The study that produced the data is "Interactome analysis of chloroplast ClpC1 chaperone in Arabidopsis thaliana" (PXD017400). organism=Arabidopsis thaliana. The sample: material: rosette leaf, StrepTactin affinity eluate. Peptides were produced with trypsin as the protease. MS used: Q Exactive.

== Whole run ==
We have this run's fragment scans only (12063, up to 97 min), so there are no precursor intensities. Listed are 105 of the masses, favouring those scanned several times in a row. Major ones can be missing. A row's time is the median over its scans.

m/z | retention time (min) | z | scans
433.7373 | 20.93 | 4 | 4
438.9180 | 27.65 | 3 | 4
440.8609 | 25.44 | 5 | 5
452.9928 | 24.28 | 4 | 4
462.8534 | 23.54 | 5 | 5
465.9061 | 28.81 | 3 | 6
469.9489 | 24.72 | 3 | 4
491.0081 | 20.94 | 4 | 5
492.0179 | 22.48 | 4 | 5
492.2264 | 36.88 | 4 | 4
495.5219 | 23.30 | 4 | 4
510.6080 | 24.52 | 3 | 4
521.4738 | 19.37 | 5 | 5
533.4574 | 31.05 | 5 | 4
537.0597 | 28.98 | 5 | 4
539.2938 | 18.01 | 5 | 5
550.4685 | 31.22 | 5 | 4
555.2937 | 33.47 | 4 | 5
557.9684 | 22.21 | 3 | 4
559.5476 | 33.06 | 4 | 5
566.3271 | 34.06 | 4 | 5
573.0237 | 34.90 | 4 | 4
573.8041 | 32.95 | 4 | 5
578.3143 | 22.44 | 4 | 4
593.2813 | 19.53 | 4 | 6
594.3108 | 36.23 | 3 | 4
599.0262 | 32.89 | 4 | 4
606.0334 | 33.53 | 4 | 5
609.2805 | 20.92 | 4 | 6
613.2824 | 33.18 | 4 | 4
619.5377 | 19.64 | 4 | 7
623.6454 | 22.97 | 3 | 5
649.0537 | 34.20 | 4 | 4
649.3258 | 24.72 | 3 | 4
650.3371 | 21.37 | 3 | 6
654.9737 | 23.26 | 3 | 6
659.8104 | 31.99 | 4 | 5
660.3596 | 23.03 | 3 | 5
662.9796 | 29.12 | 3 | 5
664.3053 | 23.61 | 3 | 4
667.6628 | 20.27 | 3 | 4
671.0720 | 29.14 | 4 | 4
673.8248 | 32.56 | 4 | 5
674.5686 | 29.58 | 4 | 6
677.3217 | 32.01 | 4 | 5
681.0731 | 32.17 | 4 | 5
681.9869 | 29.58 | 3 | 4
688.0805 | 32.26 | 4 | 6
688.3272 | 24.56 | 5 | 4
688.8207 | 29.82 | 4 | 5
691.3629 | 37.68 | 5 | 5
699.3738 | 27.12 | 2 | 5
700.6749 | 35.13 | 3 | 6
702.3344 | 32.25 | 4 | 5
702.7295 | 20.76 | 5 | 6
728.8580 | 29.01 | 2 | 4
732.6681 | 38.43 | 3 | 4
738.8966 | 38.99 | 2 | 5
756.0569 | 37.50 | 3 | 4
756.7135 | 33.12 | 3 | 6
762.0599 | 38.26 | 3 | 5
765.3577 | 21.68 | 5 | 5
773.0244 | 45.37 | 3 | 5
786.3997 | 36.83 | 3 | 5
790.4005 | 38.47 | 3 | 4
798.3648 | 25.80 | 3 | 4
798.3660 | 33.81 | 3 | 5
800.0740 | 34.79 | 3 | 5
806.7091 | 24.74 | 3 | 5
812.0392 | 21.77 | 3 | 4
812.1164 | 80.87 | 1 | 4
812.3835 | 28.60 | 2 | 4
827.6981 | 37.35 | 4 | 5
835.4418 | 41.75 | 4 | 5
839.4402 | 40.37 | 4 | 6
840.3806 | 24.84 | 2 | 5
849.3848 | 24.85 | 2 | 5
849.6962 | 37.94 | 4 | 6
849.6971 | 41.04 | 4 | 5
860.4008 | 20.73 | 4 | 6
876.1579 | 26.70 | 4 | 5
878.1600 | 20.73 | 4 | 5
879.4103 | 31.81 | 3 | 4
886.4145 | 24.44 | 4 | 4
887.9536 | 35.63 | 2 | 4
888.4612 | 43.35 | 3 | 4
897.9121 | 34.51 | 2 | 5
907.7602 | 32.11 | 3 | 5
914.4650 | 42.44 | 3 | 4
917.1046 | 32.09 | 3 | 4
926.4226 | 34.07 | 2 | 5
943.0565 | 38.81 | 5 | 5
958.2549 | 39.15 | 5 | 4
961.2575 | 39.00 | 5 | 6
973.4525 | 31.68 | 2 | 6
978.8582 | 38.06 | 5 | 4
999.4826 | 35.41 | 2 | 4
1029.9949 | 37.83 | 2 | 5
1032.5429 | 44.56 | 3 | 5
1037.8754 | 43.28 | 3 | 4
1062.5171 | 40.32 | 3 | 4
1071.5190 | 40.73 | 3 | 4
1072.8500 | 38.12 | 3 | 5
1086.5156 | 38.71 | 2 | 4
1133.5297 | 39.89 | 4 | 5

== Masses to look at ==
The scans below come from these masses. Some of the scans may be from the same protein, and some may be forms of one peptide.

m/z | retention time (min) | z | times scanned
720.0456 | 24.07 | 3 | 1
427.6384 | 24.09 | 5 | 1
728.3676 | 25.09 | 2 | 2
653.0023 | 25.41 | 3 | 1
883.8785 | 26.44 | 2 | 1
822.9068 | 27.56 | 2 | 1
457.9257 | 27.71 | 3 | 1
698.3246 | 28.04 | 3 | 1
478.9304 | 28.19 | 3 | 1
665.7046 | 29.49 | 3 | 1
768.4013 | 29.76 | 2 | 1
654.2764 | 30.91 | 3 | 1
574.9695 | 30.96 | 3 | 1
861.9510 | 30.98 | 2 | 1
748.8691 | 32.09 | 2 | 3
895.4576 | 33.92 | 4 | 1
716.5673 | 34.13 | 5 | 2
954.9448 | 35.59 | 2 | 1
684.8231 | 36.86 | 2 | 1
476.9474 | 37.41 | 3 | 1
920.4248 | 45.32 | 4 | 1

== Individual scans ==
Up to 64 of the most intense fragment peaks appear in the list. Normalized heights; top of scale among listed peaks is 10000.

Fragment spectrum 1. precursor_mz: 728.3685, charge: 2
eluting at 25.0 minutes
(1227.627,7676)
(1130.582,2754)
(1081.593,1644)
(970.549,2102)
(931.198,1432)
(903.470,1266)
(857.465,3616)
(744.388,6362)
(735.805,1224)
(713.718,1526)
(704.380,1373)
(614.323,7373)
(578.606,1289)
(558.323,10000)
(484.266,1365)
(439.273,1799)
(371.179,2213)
ID: NNPC[+57.0215]LIGEPGVGKT, probability 0.90
Protein: Chaperone protein ClpC1, chloroplastic (CLPC1, Q9FI56) (or a close relative)
Ions assigned:
558.323 → y6
744.388 → y8
857.465 → y9
970.549 → y10
1130.582 → y11
1227.627 → y12
614.323 → y12++

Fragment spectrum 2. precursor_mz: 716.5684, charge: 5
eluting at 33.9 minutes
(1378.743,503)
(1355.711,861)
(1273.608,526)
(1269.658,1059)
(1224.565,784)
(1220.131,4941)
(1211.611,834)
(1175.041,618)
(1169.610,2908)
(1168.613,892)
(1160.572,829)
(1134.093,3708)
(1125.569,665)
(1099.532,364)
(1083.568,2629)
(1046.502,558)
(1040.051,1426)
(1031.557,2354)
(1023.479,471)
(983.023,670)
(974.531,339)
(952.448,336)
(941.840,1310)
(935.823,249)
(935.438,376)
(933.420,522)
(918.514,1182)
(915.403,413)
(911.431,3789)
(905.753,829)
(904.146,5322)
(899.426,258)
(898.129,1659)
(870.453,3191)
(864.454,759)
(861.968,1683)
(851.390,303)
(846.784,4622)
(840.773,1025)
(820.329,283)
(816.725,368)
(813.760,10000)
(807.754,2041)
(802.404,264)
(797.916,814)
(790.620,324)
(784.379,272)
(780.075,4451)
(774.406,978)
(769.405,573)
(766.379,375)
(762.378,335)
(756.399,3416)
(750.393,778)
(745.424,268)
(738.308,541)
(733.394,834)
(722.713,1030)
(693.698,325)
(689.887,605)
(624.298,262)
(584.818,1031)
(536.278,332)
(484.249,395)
ID: GEFTGTYITAVTATSNEIKESPLHGTQNTINKR, probability 0.99
Protein: Avidin (AVD, P02701, Gallus gallus), a common contaminant
Ions assigned:
745.424 → y6
974.531 → y8
1031.557 → y9
1168.613 → y10
584.818 → y10++
1378.743 → y12
689.887 → y12++
733.394 → y13++
797.916 → y14++
861.968 → y15++
918.514 → y16++
983.023 → y17++
1040.051 → y18++
693.698 → y18+++
1083.568 → y19++
722.713 → y19+++
1134.093 → y20++
756.399 → y20+++
1169.610 → y21++
780.075 → y21+++
1220.131 → y22++
813.760 → y22+++
1269.658 → y23++
846.784 → y23+++
870.453 → y24+++
1355.711 → y25++
904.146 → y25+++
941.840 → y26+++
1125.569 → y20-NH3++
1211.611 → y22-NH3++
738.308 → b7-H2O
851.390 → b8-H2O
952.448 → b9-H2O
1023.479 → b10-H2O

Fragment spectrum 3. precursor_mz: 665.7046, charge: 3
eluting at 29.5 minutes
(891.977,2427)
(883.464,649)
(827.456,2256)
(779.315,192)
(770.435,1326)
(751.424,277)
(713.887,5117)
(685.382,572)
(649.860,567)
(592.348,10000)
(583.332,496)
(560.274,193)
ID: VLENLGADPSNIRTQVIR, probability 0.90
Protein: Chaperone protein ClpC1, chloroplastic (CLPC1, Q9FI56) (or a close relative)
Ions assigned:
592.348 → y10++
649.860 → y11++
685.382 → y12++
713.887 → y13++
770.435 → y14++
827.456 → y15++
891.977 → y16++
883.464 → y16-NH3++

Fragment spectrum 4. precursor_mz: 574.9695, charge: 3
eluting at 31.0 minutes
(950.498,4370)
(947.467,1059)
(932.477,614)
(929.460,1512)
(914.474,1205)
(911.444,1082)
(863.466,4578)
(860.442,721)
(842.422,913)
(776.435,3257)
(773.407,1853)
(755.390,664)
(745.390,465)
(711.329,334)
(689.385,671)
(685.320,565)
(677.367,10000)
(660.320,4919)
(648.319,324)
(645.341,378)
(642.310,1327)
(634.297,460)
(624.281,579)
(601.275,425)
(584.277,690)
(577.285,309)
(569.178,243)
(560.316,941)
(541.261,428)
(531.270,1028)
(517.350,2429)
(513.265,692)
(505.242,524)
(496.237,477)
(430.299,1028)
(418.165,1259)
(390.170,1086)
ID: SKVESELSSVC[+57.0215]SGILK, probability 0.90
Protein: 14-3-3-like protein G-BOX factor 14 lambda (GRF6, P48349)
Ions assigned:
430.299 → y4
677.367 → y6
776.435 → y7
863.466 → y8
950.498 → y9
660.320 → b6
773.407 → b7
860.442 → b8
947.467 → b9
745.390 → y14-H2O++
513.265 → b5-H2O
642.310 → b6-H2O
755.390 → b7-H2O
842.422 → b8-H2O
929.460 → b9-H2O

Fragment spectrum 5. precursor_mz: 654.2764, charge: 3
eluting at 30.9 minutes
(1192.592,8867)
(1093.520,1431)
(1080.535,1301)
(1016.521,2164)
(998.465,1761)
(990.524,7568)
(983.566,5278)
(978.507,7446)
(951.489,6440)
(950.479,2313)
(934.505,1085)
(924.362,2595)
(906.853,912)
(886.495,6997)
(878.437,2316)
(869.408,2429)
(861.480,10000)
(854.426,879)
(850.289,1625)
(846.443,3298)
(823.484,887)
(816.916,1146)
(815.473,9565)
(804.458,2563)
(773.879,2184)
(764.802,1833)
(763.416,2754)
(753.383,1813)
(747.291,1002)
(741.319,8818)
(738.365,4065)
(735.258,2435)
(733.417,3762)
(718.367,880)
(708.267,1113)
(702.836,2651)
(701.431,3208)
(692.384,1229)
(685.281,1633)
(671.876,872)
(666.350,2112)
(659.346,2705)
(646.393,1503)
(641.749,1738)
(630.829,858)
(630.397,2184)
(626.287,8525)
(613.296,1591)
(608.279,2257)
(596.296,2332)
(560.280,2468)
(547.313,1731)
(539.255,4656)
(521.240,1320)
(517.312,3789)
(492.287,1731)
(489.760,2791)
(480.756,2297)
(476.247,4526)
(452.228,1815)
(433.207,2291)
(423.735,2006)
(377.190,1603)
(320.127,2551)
ID: IGFDLDYDEKDSSYNR, carrying an aluminium ion in place of three protons (+23.958 Da) at an undetermined site, probability 0.90
Protein: Chaperone protein ClpC1, chloroplastic (CLPC1, Q9FI56)
Ions assigned:
452.228 → y3
539.255 → y4
626.287 → y5
741.319 → y6
869.408 → y7
998.465 → y8
708.267 → y11++
764.802 → y12++
924.362 → y15++
433.207 → b4
521.240 → y4-H2O
608.279 → y5-H2O
641.749 → y10-H2O++

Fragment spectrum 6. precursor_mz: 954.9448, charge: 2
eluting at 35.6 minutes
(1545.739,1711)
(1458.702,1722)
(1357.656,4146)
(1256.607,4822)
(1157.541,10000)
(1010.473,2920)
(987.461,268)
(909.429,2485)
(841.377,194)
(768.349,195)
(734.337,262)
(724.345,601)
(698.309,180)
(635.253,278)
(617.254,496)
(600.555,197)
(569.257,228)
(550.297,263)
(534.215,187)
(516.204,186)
ID: FSESTTVFTGQC[+71.0371]FIDR, probability 0.90
Protein: Avidin (AVD, P02701, Gallus gallus), a common contaminant
Ions assigned:
550.297 → y4
724.345 → y5
909.429 → y7
1010.473 → y8
1157.541 → y9
1256.607 → y10
1357.656 → y11
1458.702 → y12
1545.739 → y13
534.215 → b5-H2O
734.337 → b7-H2O

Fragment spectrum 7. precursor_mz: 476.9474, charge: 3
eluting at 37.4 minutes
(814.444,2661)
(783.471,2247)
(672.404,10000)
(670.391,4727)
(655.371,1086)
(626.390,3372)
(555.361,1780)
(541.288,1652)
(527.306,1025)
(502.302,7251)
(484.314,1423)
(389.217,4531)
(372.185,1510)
ID: IKLGDVMGILNQK, probability 0.90
Protein: Large ribosomal subunit protein bL19cz (At4g17560, Q8W463)
Ions assigned:
389.217 → y3
502.302 → y4
672.404 → y6
626.390 → b6
814.444 → b8
372.185 → y3-NH3
655.371 → y6-NH3

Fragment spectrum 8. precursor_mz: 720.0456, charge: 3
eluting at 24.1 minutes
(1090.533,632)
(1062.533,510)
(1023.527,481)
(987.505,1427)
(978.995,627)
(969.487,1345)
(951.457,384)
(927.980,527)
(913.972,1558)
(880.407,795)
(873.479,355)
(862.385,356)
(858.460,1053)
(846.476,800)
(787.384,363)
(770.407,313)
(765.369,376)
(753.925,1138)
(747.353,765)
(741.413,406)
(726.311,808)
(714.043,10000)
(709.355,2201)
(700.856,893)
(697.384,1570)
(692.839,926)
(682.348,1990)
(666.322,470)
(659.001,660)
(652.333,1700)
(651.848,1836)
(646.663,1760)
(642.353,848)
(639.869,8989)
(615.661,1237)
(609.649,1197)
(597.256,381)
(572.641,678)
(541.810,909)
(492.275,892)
ID: LAEEGKLDPVVGRQPQIER + an aluminium ion in place of three protons (+23.958 Da) (site open), probability 0.90
Protein: Chaperone protein ClpC1, chloroplastic (CLPC1, Q9FI56) (or a close relative)
Ions assigned:
642.353 → y5
770.407 → y6
492.275 → y8++
541.810 → y9++
639.869 → y11++
697.384 → y12++
753.925 → y13++
846.476 → y15++
987.505 → y17++
682.348 → y18+++
765.369 → b7
880.407 → b8
927.980 → b17++
978.995 → y17-NH3++
747.353 → b7-H2O
862.385 → b8-H2O
714.043 → p-H2O+++

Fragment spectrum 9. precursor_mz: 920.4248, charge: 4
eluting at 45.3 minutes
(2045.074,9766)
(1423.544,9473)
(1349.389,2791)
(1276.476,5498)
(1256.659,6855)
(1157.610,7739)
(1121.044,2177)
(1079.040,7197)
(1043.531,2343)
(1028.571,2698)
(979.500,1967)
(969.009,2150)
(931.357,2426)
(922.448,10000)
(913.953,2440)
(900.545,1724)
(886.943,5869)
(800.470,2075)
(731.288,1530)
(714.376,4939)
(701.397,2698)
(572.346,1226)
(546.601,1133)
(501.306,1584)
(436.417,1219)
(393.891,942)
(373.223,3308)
ID: AEEGNTEAESEEFVAEIADTEGNVEEVVEAKPTR, probability 0.90
Protein: Large ribosomal subunit protein bL19cz (At4g17560, Q8W463)
Ions assigned:
373.223 → y3
501.306 → y4
572.346 → y5
701.397 → y6
800.470 → y7
1028.571 → y9
1157.610 → y10
714.376 → y13++
886.943 → y16++
922.448 → y17++
1043.531 → y19++
1079.040 → y20++
731.288 → b7
931.357 → b9
1276.476 → b12
1423.544 → b13
913.953 → y17-NH3++

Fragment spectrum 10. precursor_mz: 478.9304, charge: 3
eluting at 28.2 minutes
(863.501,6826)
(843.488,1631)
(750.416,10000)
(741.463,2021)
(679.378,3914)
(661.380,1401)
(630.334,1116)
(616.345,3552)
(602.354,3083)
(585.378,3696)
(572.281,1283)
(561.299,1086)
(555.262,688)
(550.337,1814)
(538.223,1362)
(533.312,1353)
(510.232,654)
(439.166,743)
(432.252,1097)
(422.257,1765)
ID: WQTGVLAEQFKK, probability 0.90
Protein: Toll/interleukin-1 receptor-like protein (TIR, Q9SSN3)
Ions assigned:
550.337 → y4
679.378 → y5
750.416 → y6
863.501 → y7
432.252 → y7++
572.281 → b5
533.312 → y4-NH3
616.345 → y11-NH3++
555.262 → b5-NH3

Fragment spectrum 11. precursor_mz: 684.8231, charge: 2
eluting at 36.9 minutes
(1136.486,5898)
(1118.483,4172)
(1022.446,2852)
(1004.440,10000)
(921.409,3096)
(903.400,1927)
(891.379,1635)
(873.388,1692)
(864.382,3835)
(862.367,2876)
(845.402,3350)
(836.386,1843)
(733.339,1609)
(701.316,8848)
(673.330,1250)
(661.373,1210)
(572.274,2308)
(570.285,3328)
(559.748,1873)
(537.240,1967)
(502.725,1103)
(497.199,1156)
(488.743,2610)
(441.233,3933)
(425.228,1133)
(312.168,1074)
ID: MPTLEEYGTNLT, probability 0.95; PMTLEEYGTNLT, probability 0.05
Protein: Chaperone protein ClpC1, chloroplastic (CLPC1, Q9FI56) (or a close relative)
Ions assigned for the first candidate:
572.274 → b5
701.316 → b6
864.382 → b7
921.409 → b8
1022.446 → b9
1136.486 → b10
425.228 → b4-H2O
903.400 → b8-H2O
1004.440 → b9-H2O
1118.483 → b10-H2O
836.386 → a7
441.233 → internal PTLE
733.339 → internal PTLEEY

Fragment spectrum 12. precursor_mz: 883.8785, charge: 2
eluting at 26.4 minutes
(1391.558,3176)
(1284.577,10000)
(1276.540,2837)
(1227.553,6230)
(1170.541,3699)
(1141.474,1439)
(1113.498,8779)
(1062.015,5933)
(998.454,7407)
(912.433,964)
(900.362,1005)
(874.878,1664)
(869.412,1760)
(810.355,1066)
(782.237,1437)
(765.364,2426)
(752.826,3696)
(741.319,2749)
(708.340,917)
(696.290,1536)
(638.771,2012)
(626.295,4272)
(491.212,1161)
Compared with scan 5, the neutral mass is about 194.06 Da lighter. The peaks in common include that scan's y5, y6, y7 and y8.
ID: FDLDYDEKDSSYNR, probability 0.99
Protein: Chaperone protein ClpC1, chloroplastic (CLPC1, Q9FI56)
Ions assigned:
626.295 → y5
741.319 → y6
869.412 → y7
998.454 → y8
1113.498 → y9
1276.540 → y10
638.771 → y10++
1391.558 → y11
696.290 → y11++
752.826 → y12++
810.355 → y13++
491.212 → b4
1141.474 → b9
874.878 → p-H2O++

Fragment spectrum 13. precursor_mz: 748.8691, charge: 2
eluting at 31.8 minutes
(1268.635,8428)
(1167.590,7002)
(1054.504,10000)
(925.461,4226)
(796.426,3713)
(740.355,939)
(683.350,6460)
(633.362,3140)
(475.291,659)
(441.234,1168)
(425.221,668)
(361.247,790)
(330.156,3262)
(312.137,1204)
ID: MPTLEEYGTNLTK, probability 0.99
Protein: Chaperone protein ClpC1, chloroplastic (CLPC1, Q9FI56) (or a close relative)
Ions assigned:
361.247 → y3
475.291 → y4
633.362 → y6
796.426 → y7
925.461 → y8
1054.504 → y9
1167.590 → y10
1268.635 → y11
683.350 → y12++
312.137 → b3-H2O
425.221 → b4-H2O
740.355 → p-NH3++
441.234 → internal PTLE

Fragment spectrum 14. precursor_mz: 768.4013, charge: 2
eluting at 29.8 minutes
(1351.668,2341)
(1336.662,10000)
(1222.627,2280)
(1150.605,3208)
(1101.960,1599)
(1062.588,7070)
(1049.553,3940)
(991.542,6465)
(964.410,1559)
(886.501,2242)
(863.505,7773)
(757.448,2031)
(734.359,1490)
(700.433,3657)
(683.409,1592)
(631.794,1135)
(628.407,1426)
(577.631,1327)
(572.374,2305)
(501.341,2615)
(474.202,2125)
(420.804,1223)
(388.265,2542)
ID: LAEC[+57.0215]AQYQALLQK, probability 0.99
Protein: GRF1-interacting factor 2 (GIF2, Q9MAL9) (or a close relative)
Ions assigned:
501.341 → y4
572.374 → y5
700.433 → y6
863.505 → y7
991.542 → y8
1062.588 → y9
1222.627 → y10
1351.668 → y11
474.202 → b4
964.410 → b8
683.409 → y6-NH3

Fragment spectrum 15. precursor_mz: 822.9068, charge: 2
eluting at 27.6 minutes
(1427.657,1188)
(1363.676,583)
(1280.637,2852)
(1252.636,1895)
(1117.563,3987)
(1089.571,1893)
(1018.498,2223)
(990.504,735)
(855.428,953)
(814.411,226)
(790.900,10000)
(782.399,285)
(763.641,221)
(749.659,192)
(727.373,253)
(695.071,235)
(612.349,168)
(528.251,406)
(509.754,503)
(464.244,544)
ID: [+42.0106]-AATLGRDQYVYM[+15.9949]AK, probability 0.99
Protein: 14-3-3-like protein G-BOX factor 14 lambda (GRF6, P48349)
Ions assigned:
528.251 → y4
612.349 → b6
727.373 → b7
855.428 → b8
1018.498 → b9
509.754 → b9++
1117.563 → b10
1280.637 → b11
1427.657 → b12
1363.676 → b12-CH4SO
990.504 → a9
1089.571 → a10
1252.636 → a11

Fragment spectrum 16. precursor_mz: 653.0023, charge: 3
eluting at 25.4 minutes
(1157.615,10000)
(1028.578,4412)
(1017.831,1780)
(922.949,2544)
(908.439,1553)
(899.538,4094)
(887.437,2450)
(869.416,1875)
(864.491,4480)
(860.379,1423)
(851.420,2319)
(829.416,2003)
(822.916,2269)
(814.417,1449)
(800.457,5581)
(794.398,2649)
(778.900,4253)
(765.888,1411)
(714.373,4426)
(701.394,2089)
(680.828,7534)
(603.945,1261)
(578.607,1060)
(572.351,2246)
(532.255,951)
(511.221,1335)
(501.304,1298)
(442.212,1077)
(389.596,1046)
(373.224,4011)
Relative to scan 9, the neutral mass is about 1721.69 Da lighter. The peaks in common include scan 9's y3, y5, y6, y7, y9, y10 and y13++.
ID: IADTEGNVEEVVEAKPTR, probability 0.99
Protein: Large ribosomal subunit protein bL19cz (At4g17560, Q8W463)
Ions assigned:
373.224 → y3
572.351 → y5
701.394 → y6
800.457 → y7
899.538 → y8
1028.578 → y9
1157.615 → y10
714.373 → y13++
778.900 → y14++
829.416 → y15++

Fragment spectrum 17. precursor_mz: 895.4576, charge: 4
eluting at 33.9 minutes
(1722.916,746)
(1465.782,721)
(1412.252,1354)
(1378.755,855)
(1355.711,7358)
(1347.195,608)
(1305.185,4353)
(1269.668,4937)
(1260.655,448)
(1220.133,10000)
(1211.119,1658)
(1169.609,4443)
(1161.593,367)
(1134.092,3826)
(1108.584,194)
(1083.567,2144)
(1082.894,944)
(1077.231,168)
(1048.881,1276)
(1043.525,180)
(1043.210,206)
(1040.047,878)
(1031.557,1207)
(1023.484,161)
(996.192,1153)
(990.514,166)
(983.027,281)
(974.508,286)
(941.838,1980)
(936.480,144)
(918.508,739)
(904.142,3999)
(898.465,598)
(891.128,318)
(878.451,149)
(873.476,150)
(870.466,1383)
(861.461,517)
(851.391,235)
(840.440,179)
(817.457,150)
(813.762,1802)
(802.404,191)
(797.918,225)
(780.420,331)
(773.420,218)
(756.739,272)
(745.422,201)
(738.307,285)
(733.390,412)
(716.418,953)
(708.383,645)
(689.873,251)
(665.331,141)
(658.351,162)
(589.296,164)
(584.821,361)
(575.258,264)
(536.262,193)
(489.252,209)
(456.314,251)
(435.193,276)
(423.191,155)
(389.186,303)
Same neutral mass as scan 2, at another charge and at about the same time. Shared peaks include scan 2's y21++, y22++, y22+++, y23++, y24+++, y25++, y25+++ and y26+++.
ID: GEFTGTYITAVTATSNEIKESPLHGTQNTINKR, probability 0.99
Protein: Avidin (AVD, P02701, Gallus gallus), a common contaminant
Ions assigned:
1031.557 → y9
1378.755 → y12
1465.782 → y13
733.390 → y13++
797.918 → y14++
1722.916 → y15
918.508 → y16++
983.027 → y17++
1040.047 → y18++
1083.567 → y19++
1134.092 → y20++
1169.609 → y21++
1220.133 → y22++
813.762 → y22+++
1269.668 → y23++
1305.185 → y24++
870.466 → y24+++
1355.711 → y25++
904.142 → y25+++
1412.252 → y26++
941.838 → y26+++
996.192 → y27+++
1048.881 → y29+++
974.508 → y17-NH3++
1211.119 → y22-H2O++
1260.655 → y23-H2O++
1347.195 → y25-NH3++
738.307 → b7-H2O
851.391 → b8-H2O
1023.484 → b10-H2O

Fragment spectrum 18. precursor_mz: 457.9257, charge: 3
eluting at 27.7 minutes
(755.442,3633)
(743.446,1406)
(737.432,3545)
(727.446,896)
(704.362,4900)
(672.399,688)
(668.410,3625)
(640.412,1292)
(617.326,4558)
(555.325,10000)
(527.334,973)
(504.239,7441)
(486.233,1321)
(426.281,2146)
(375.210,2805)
ID: [+57.0215]-RVLELSLEEAR, probability 0.60; RVLE[+57.0215]LSLEEAR, probability 0.05
Protein: Chaperone protein ClpC1, chloroplastic (CLPC1, Q9FI56) (or a close relative), if the peptide is right
Ions assigned for the first candidate:
504.239 → y4
617.326 → y5
704.362 → y6
426.281 → b3
555.325 → b4
668.410 → b5
755.442 → b6
486.233 → y4-H2O
737.432 → b6-H2O
527.334 → a4
640.412 → a5
727.446 → a6

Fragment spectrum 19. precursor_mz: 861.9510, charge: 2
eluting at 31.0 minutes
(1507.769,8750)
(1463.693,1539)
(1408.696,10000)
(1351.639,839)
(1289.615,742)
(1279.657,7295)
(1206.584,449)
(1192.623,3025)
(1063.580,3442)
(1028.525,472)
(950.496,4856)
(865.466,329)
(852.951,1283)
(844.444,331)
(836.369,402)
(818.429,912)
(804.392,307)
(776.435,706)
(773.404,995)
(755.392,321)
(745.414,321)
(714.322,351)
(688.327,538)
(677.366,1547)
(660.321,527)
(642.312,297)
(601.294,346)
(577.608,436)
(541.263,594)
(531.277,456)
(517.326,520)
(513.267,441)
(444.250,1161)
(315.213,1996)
Same neutral mass as scan 4, in a different charge state and at about the same time. Recurring here: that scan's b6, b7, y6, y7 and y9.
ID: SKVESELSSVC[+57.0215]SGILK, probability 0.99
Protein: 14-3-3-like protein G-BOX factor 14 lambda (GRF6, P48349)
Ions assigned:
677.366 → y6
776.435 → y7
950.496 → y9
1063.580 → y10
1192.623 → y11
1279.657 → y12
1408.696 → y13
1507.769 → y14
818.429 → y15++
444.250 → b4
531.277 → b5
660.321 → b6
773.404 → b7
1463.693 → b14
513.267 → b5-H2O
642.312 → b6-H2O
755.392 → b7-H2O
1028.525 → b10-H2O
745.414 → a7
852.951 → p-H2O++

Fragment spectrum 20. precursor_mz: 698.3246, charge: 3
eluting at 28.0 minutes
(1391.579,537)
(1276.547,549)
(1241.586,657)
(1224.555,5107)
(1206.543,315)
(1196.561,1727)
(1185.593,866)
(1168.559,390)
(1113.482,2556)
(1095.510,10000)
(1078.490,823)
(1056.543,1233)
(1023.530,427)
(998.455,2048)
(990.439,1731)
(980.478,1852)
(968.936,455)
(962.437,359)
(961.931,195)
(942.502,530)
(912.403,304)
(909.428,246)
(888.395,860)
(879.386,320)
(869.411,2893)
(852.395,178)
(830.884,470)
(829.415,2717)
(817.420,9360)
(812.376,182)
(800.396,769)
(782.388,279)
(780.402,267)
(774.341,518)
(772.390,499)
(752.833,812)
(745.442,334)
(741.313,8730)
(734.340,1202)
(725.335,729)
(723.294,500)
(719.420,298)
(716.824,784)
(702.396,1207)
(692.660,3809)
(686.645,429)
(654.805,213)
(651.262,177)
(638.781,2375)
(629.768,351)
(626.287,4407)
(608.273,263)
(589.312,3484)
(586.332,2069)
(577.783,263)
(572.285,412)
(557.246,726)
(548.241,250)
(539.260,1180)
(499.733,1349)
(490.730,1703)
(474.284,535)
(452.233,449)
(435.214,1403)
Compared with scan 12, the neutral mass is about 326.21 Da heavier. Shared peaks include that scan's y6, y7, y8, y9, y10, y10++, y11 and y12++. Shifted by that mass: scan 12's b4 to 817.420 (b7 here).
ID: RIGFDLDYDEKDSSYNR, probability 0.99
Protein: Chaperone protein ClpC1, chloroplastic (CLPC1, Q9FI56)
Ions assigned:
452.233 → y3
539.260 → y4
626.287 → y5
741.313 → y6
869.411 → y7
435.214 → y7++
998.455 → y8
499.733 → y8++
1113.482 → y9
557.246 → y9++
1276.547 → y10
638.781 → y10++
1391.579 → y11
752.833 → y12++
912.403 → y15++
968.936 → y16++
474.284 → b4
589.312 → b5
702.396 → b6
817.420 → b7
980.478 → b8
1095.510 → b9
1224.555 → b10
734.340 → b12++
608.273 → y5-H2O
852.395 → y7-NH3
490.730 → y8-H2O++
548.241 → y9-H2O++
629.768 → y10-H2O++
572.285 → b5-NH3
800.396 → b7-NH3
1078.490 → b9-NH3
1206.543 → b10-H2O
725.335 → b12-H2O++
812.376 → b14-H2O++
1196.561 → a10
692.660 → p-NH3+++

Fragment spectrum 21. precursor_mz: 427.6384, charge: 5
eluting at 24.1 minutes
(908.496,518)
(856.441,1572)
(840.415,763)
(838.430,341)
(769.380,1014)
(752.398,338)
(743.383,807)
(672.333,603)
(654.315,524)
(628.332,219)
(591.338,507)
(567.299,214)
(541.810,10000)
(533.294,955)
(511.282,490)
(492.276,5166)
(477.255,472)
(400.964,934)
Relative to scan 8, this peptide measures about 23.96 Da lighter. Recurring here: scan 8's y8++ and y9++. Moved by the same mass: that scan's b8 to 856.441.
ID: LAEEGKLDPVVGRQPQIER, probability 0.90
Protein: Chaperone protein ClpC1, chloroplastic (CLPC1, Q9FI56) (or a close relative)
Ions assigned:
492.276 → y8++
541.810 → y9++
591.338 → y10++
628.332 → b6
856.441 → b8
477.255 → b9++
752.398 → y6-H2O
908.496 → y7-H2O
533.294 → y9-NH3++
838.430 → b8-H2O

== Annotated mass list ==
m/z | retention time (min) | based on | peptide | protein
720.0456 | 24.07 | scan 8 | LAEEGKLDPVVGRQPQIER with an aluminium ion in place of three protons (+23.958 Da); the site is not settled | CLPC1 (or a close relative)
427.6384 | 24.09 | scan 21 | LAEEGKLDPVVGRQPQIER | CLPC1 (or a close relative)
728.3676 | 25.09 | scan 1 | NNPC[+57.0215]LIGEPGVGKT | CLPC1 (or a close relative)
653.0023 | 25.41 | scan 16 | IADTEGNVEEVVEAKPTR | At4g17560
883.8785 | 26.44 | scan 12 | FDLDYDEKDSSYNR | CLPC1
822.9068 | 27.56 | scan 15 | [+42.0106]-AATLGRDQYVYM[+15.9949]AK | GRF6
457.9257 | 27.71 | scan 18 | [+57.0215]-RVLELSLEEAR (uncertain) | CLPC1 (or a close relative), if the peptide is right
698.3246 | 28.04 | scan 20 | RIGFDLDYDEKDSSYNR | CLPC1
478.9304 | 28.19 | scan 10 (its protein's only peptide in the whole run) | WQTGVLAEQFKK | TIR (rests on one peptide)
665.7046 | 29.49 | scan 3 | VLENLGADPSNIRTQVIR | CLPC1 (or a close relative)
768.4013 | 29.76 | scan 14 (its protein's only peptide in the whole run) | LAEC[+57.0215]AQYQALLQK | GIF2 (or a close relative) (rests on one peptide)
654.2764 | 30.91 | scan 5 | IGFDLDYDEKDSSYNR, carrying an aluminium ion in place of three protons (+23.958 Da) at an undetermined site | CLPC1
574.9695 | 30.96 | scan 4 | SKVESELSSVC[+57.0215]SGILK | GRF6
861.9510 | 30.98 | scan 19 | SKVESELSSVC[+57.0215]SGILK | GRF6
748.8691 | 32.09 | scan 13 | MPTLEEYGTNLTK | CLPC1 (or a close relative)
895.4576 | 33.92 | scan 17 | GEFTGTYITAVTATSNEIKESPLHGTQNTINKR | AVD of Gallus gallus, a contaminant
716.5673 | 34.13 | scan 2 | GEFTGTYITAVTATSNEIKESPLHGTQNTINKR | AVD of Gallus gallus, a contaminant
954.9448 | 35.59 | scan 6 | FSESTTVFTGQC[+71.0371]FIDR | AVD of Gallus gallus, a contaminant
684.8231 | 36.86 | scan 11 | MPTLEEYGTNLT | CLPC1 (or a close relative)
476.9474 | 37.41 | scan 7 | IKLGDVMGILNQK | At4g17560
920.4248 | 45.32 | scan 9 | AEEGNTEAESEEFVAEIADTEGNVEEVVEAKPTR | At4g17560

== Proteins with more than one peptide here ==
- Scans 1, 3, 5, 8, 11, 12, 13, 20 and 21: 8 peptides of Chaperone protein ClpC1, chloroplastic (CLPC1, Q9FI56). These scans cover residues 216-233, 254-285, 296-309 and 771-787 of its 929 residues. 5 of the peptides could also come from a close relative. Scan 18 may belong here too.
- Scans 2, 6 and 17: 2 peptides of Avidin (AVD, P02701, Gallus gallus), a common contaminant. These scans cover residues 51-83 and 96-111 of its 152 residues.
- Scans 4, 15 and 19: 2 peptides of 14-3-3-like protein G-BOX factor 14 lambda (GRF6, P48349). These scans cover residues 2-15 and 93-108 of its 248 residues.
- Scans 7, 9 and 16: 3 peptides of Large ribosomal subunit protein bL19cz (At4g17560, Q8W463). These scans cover residues 72-105 and 109-121 of its 225 residues.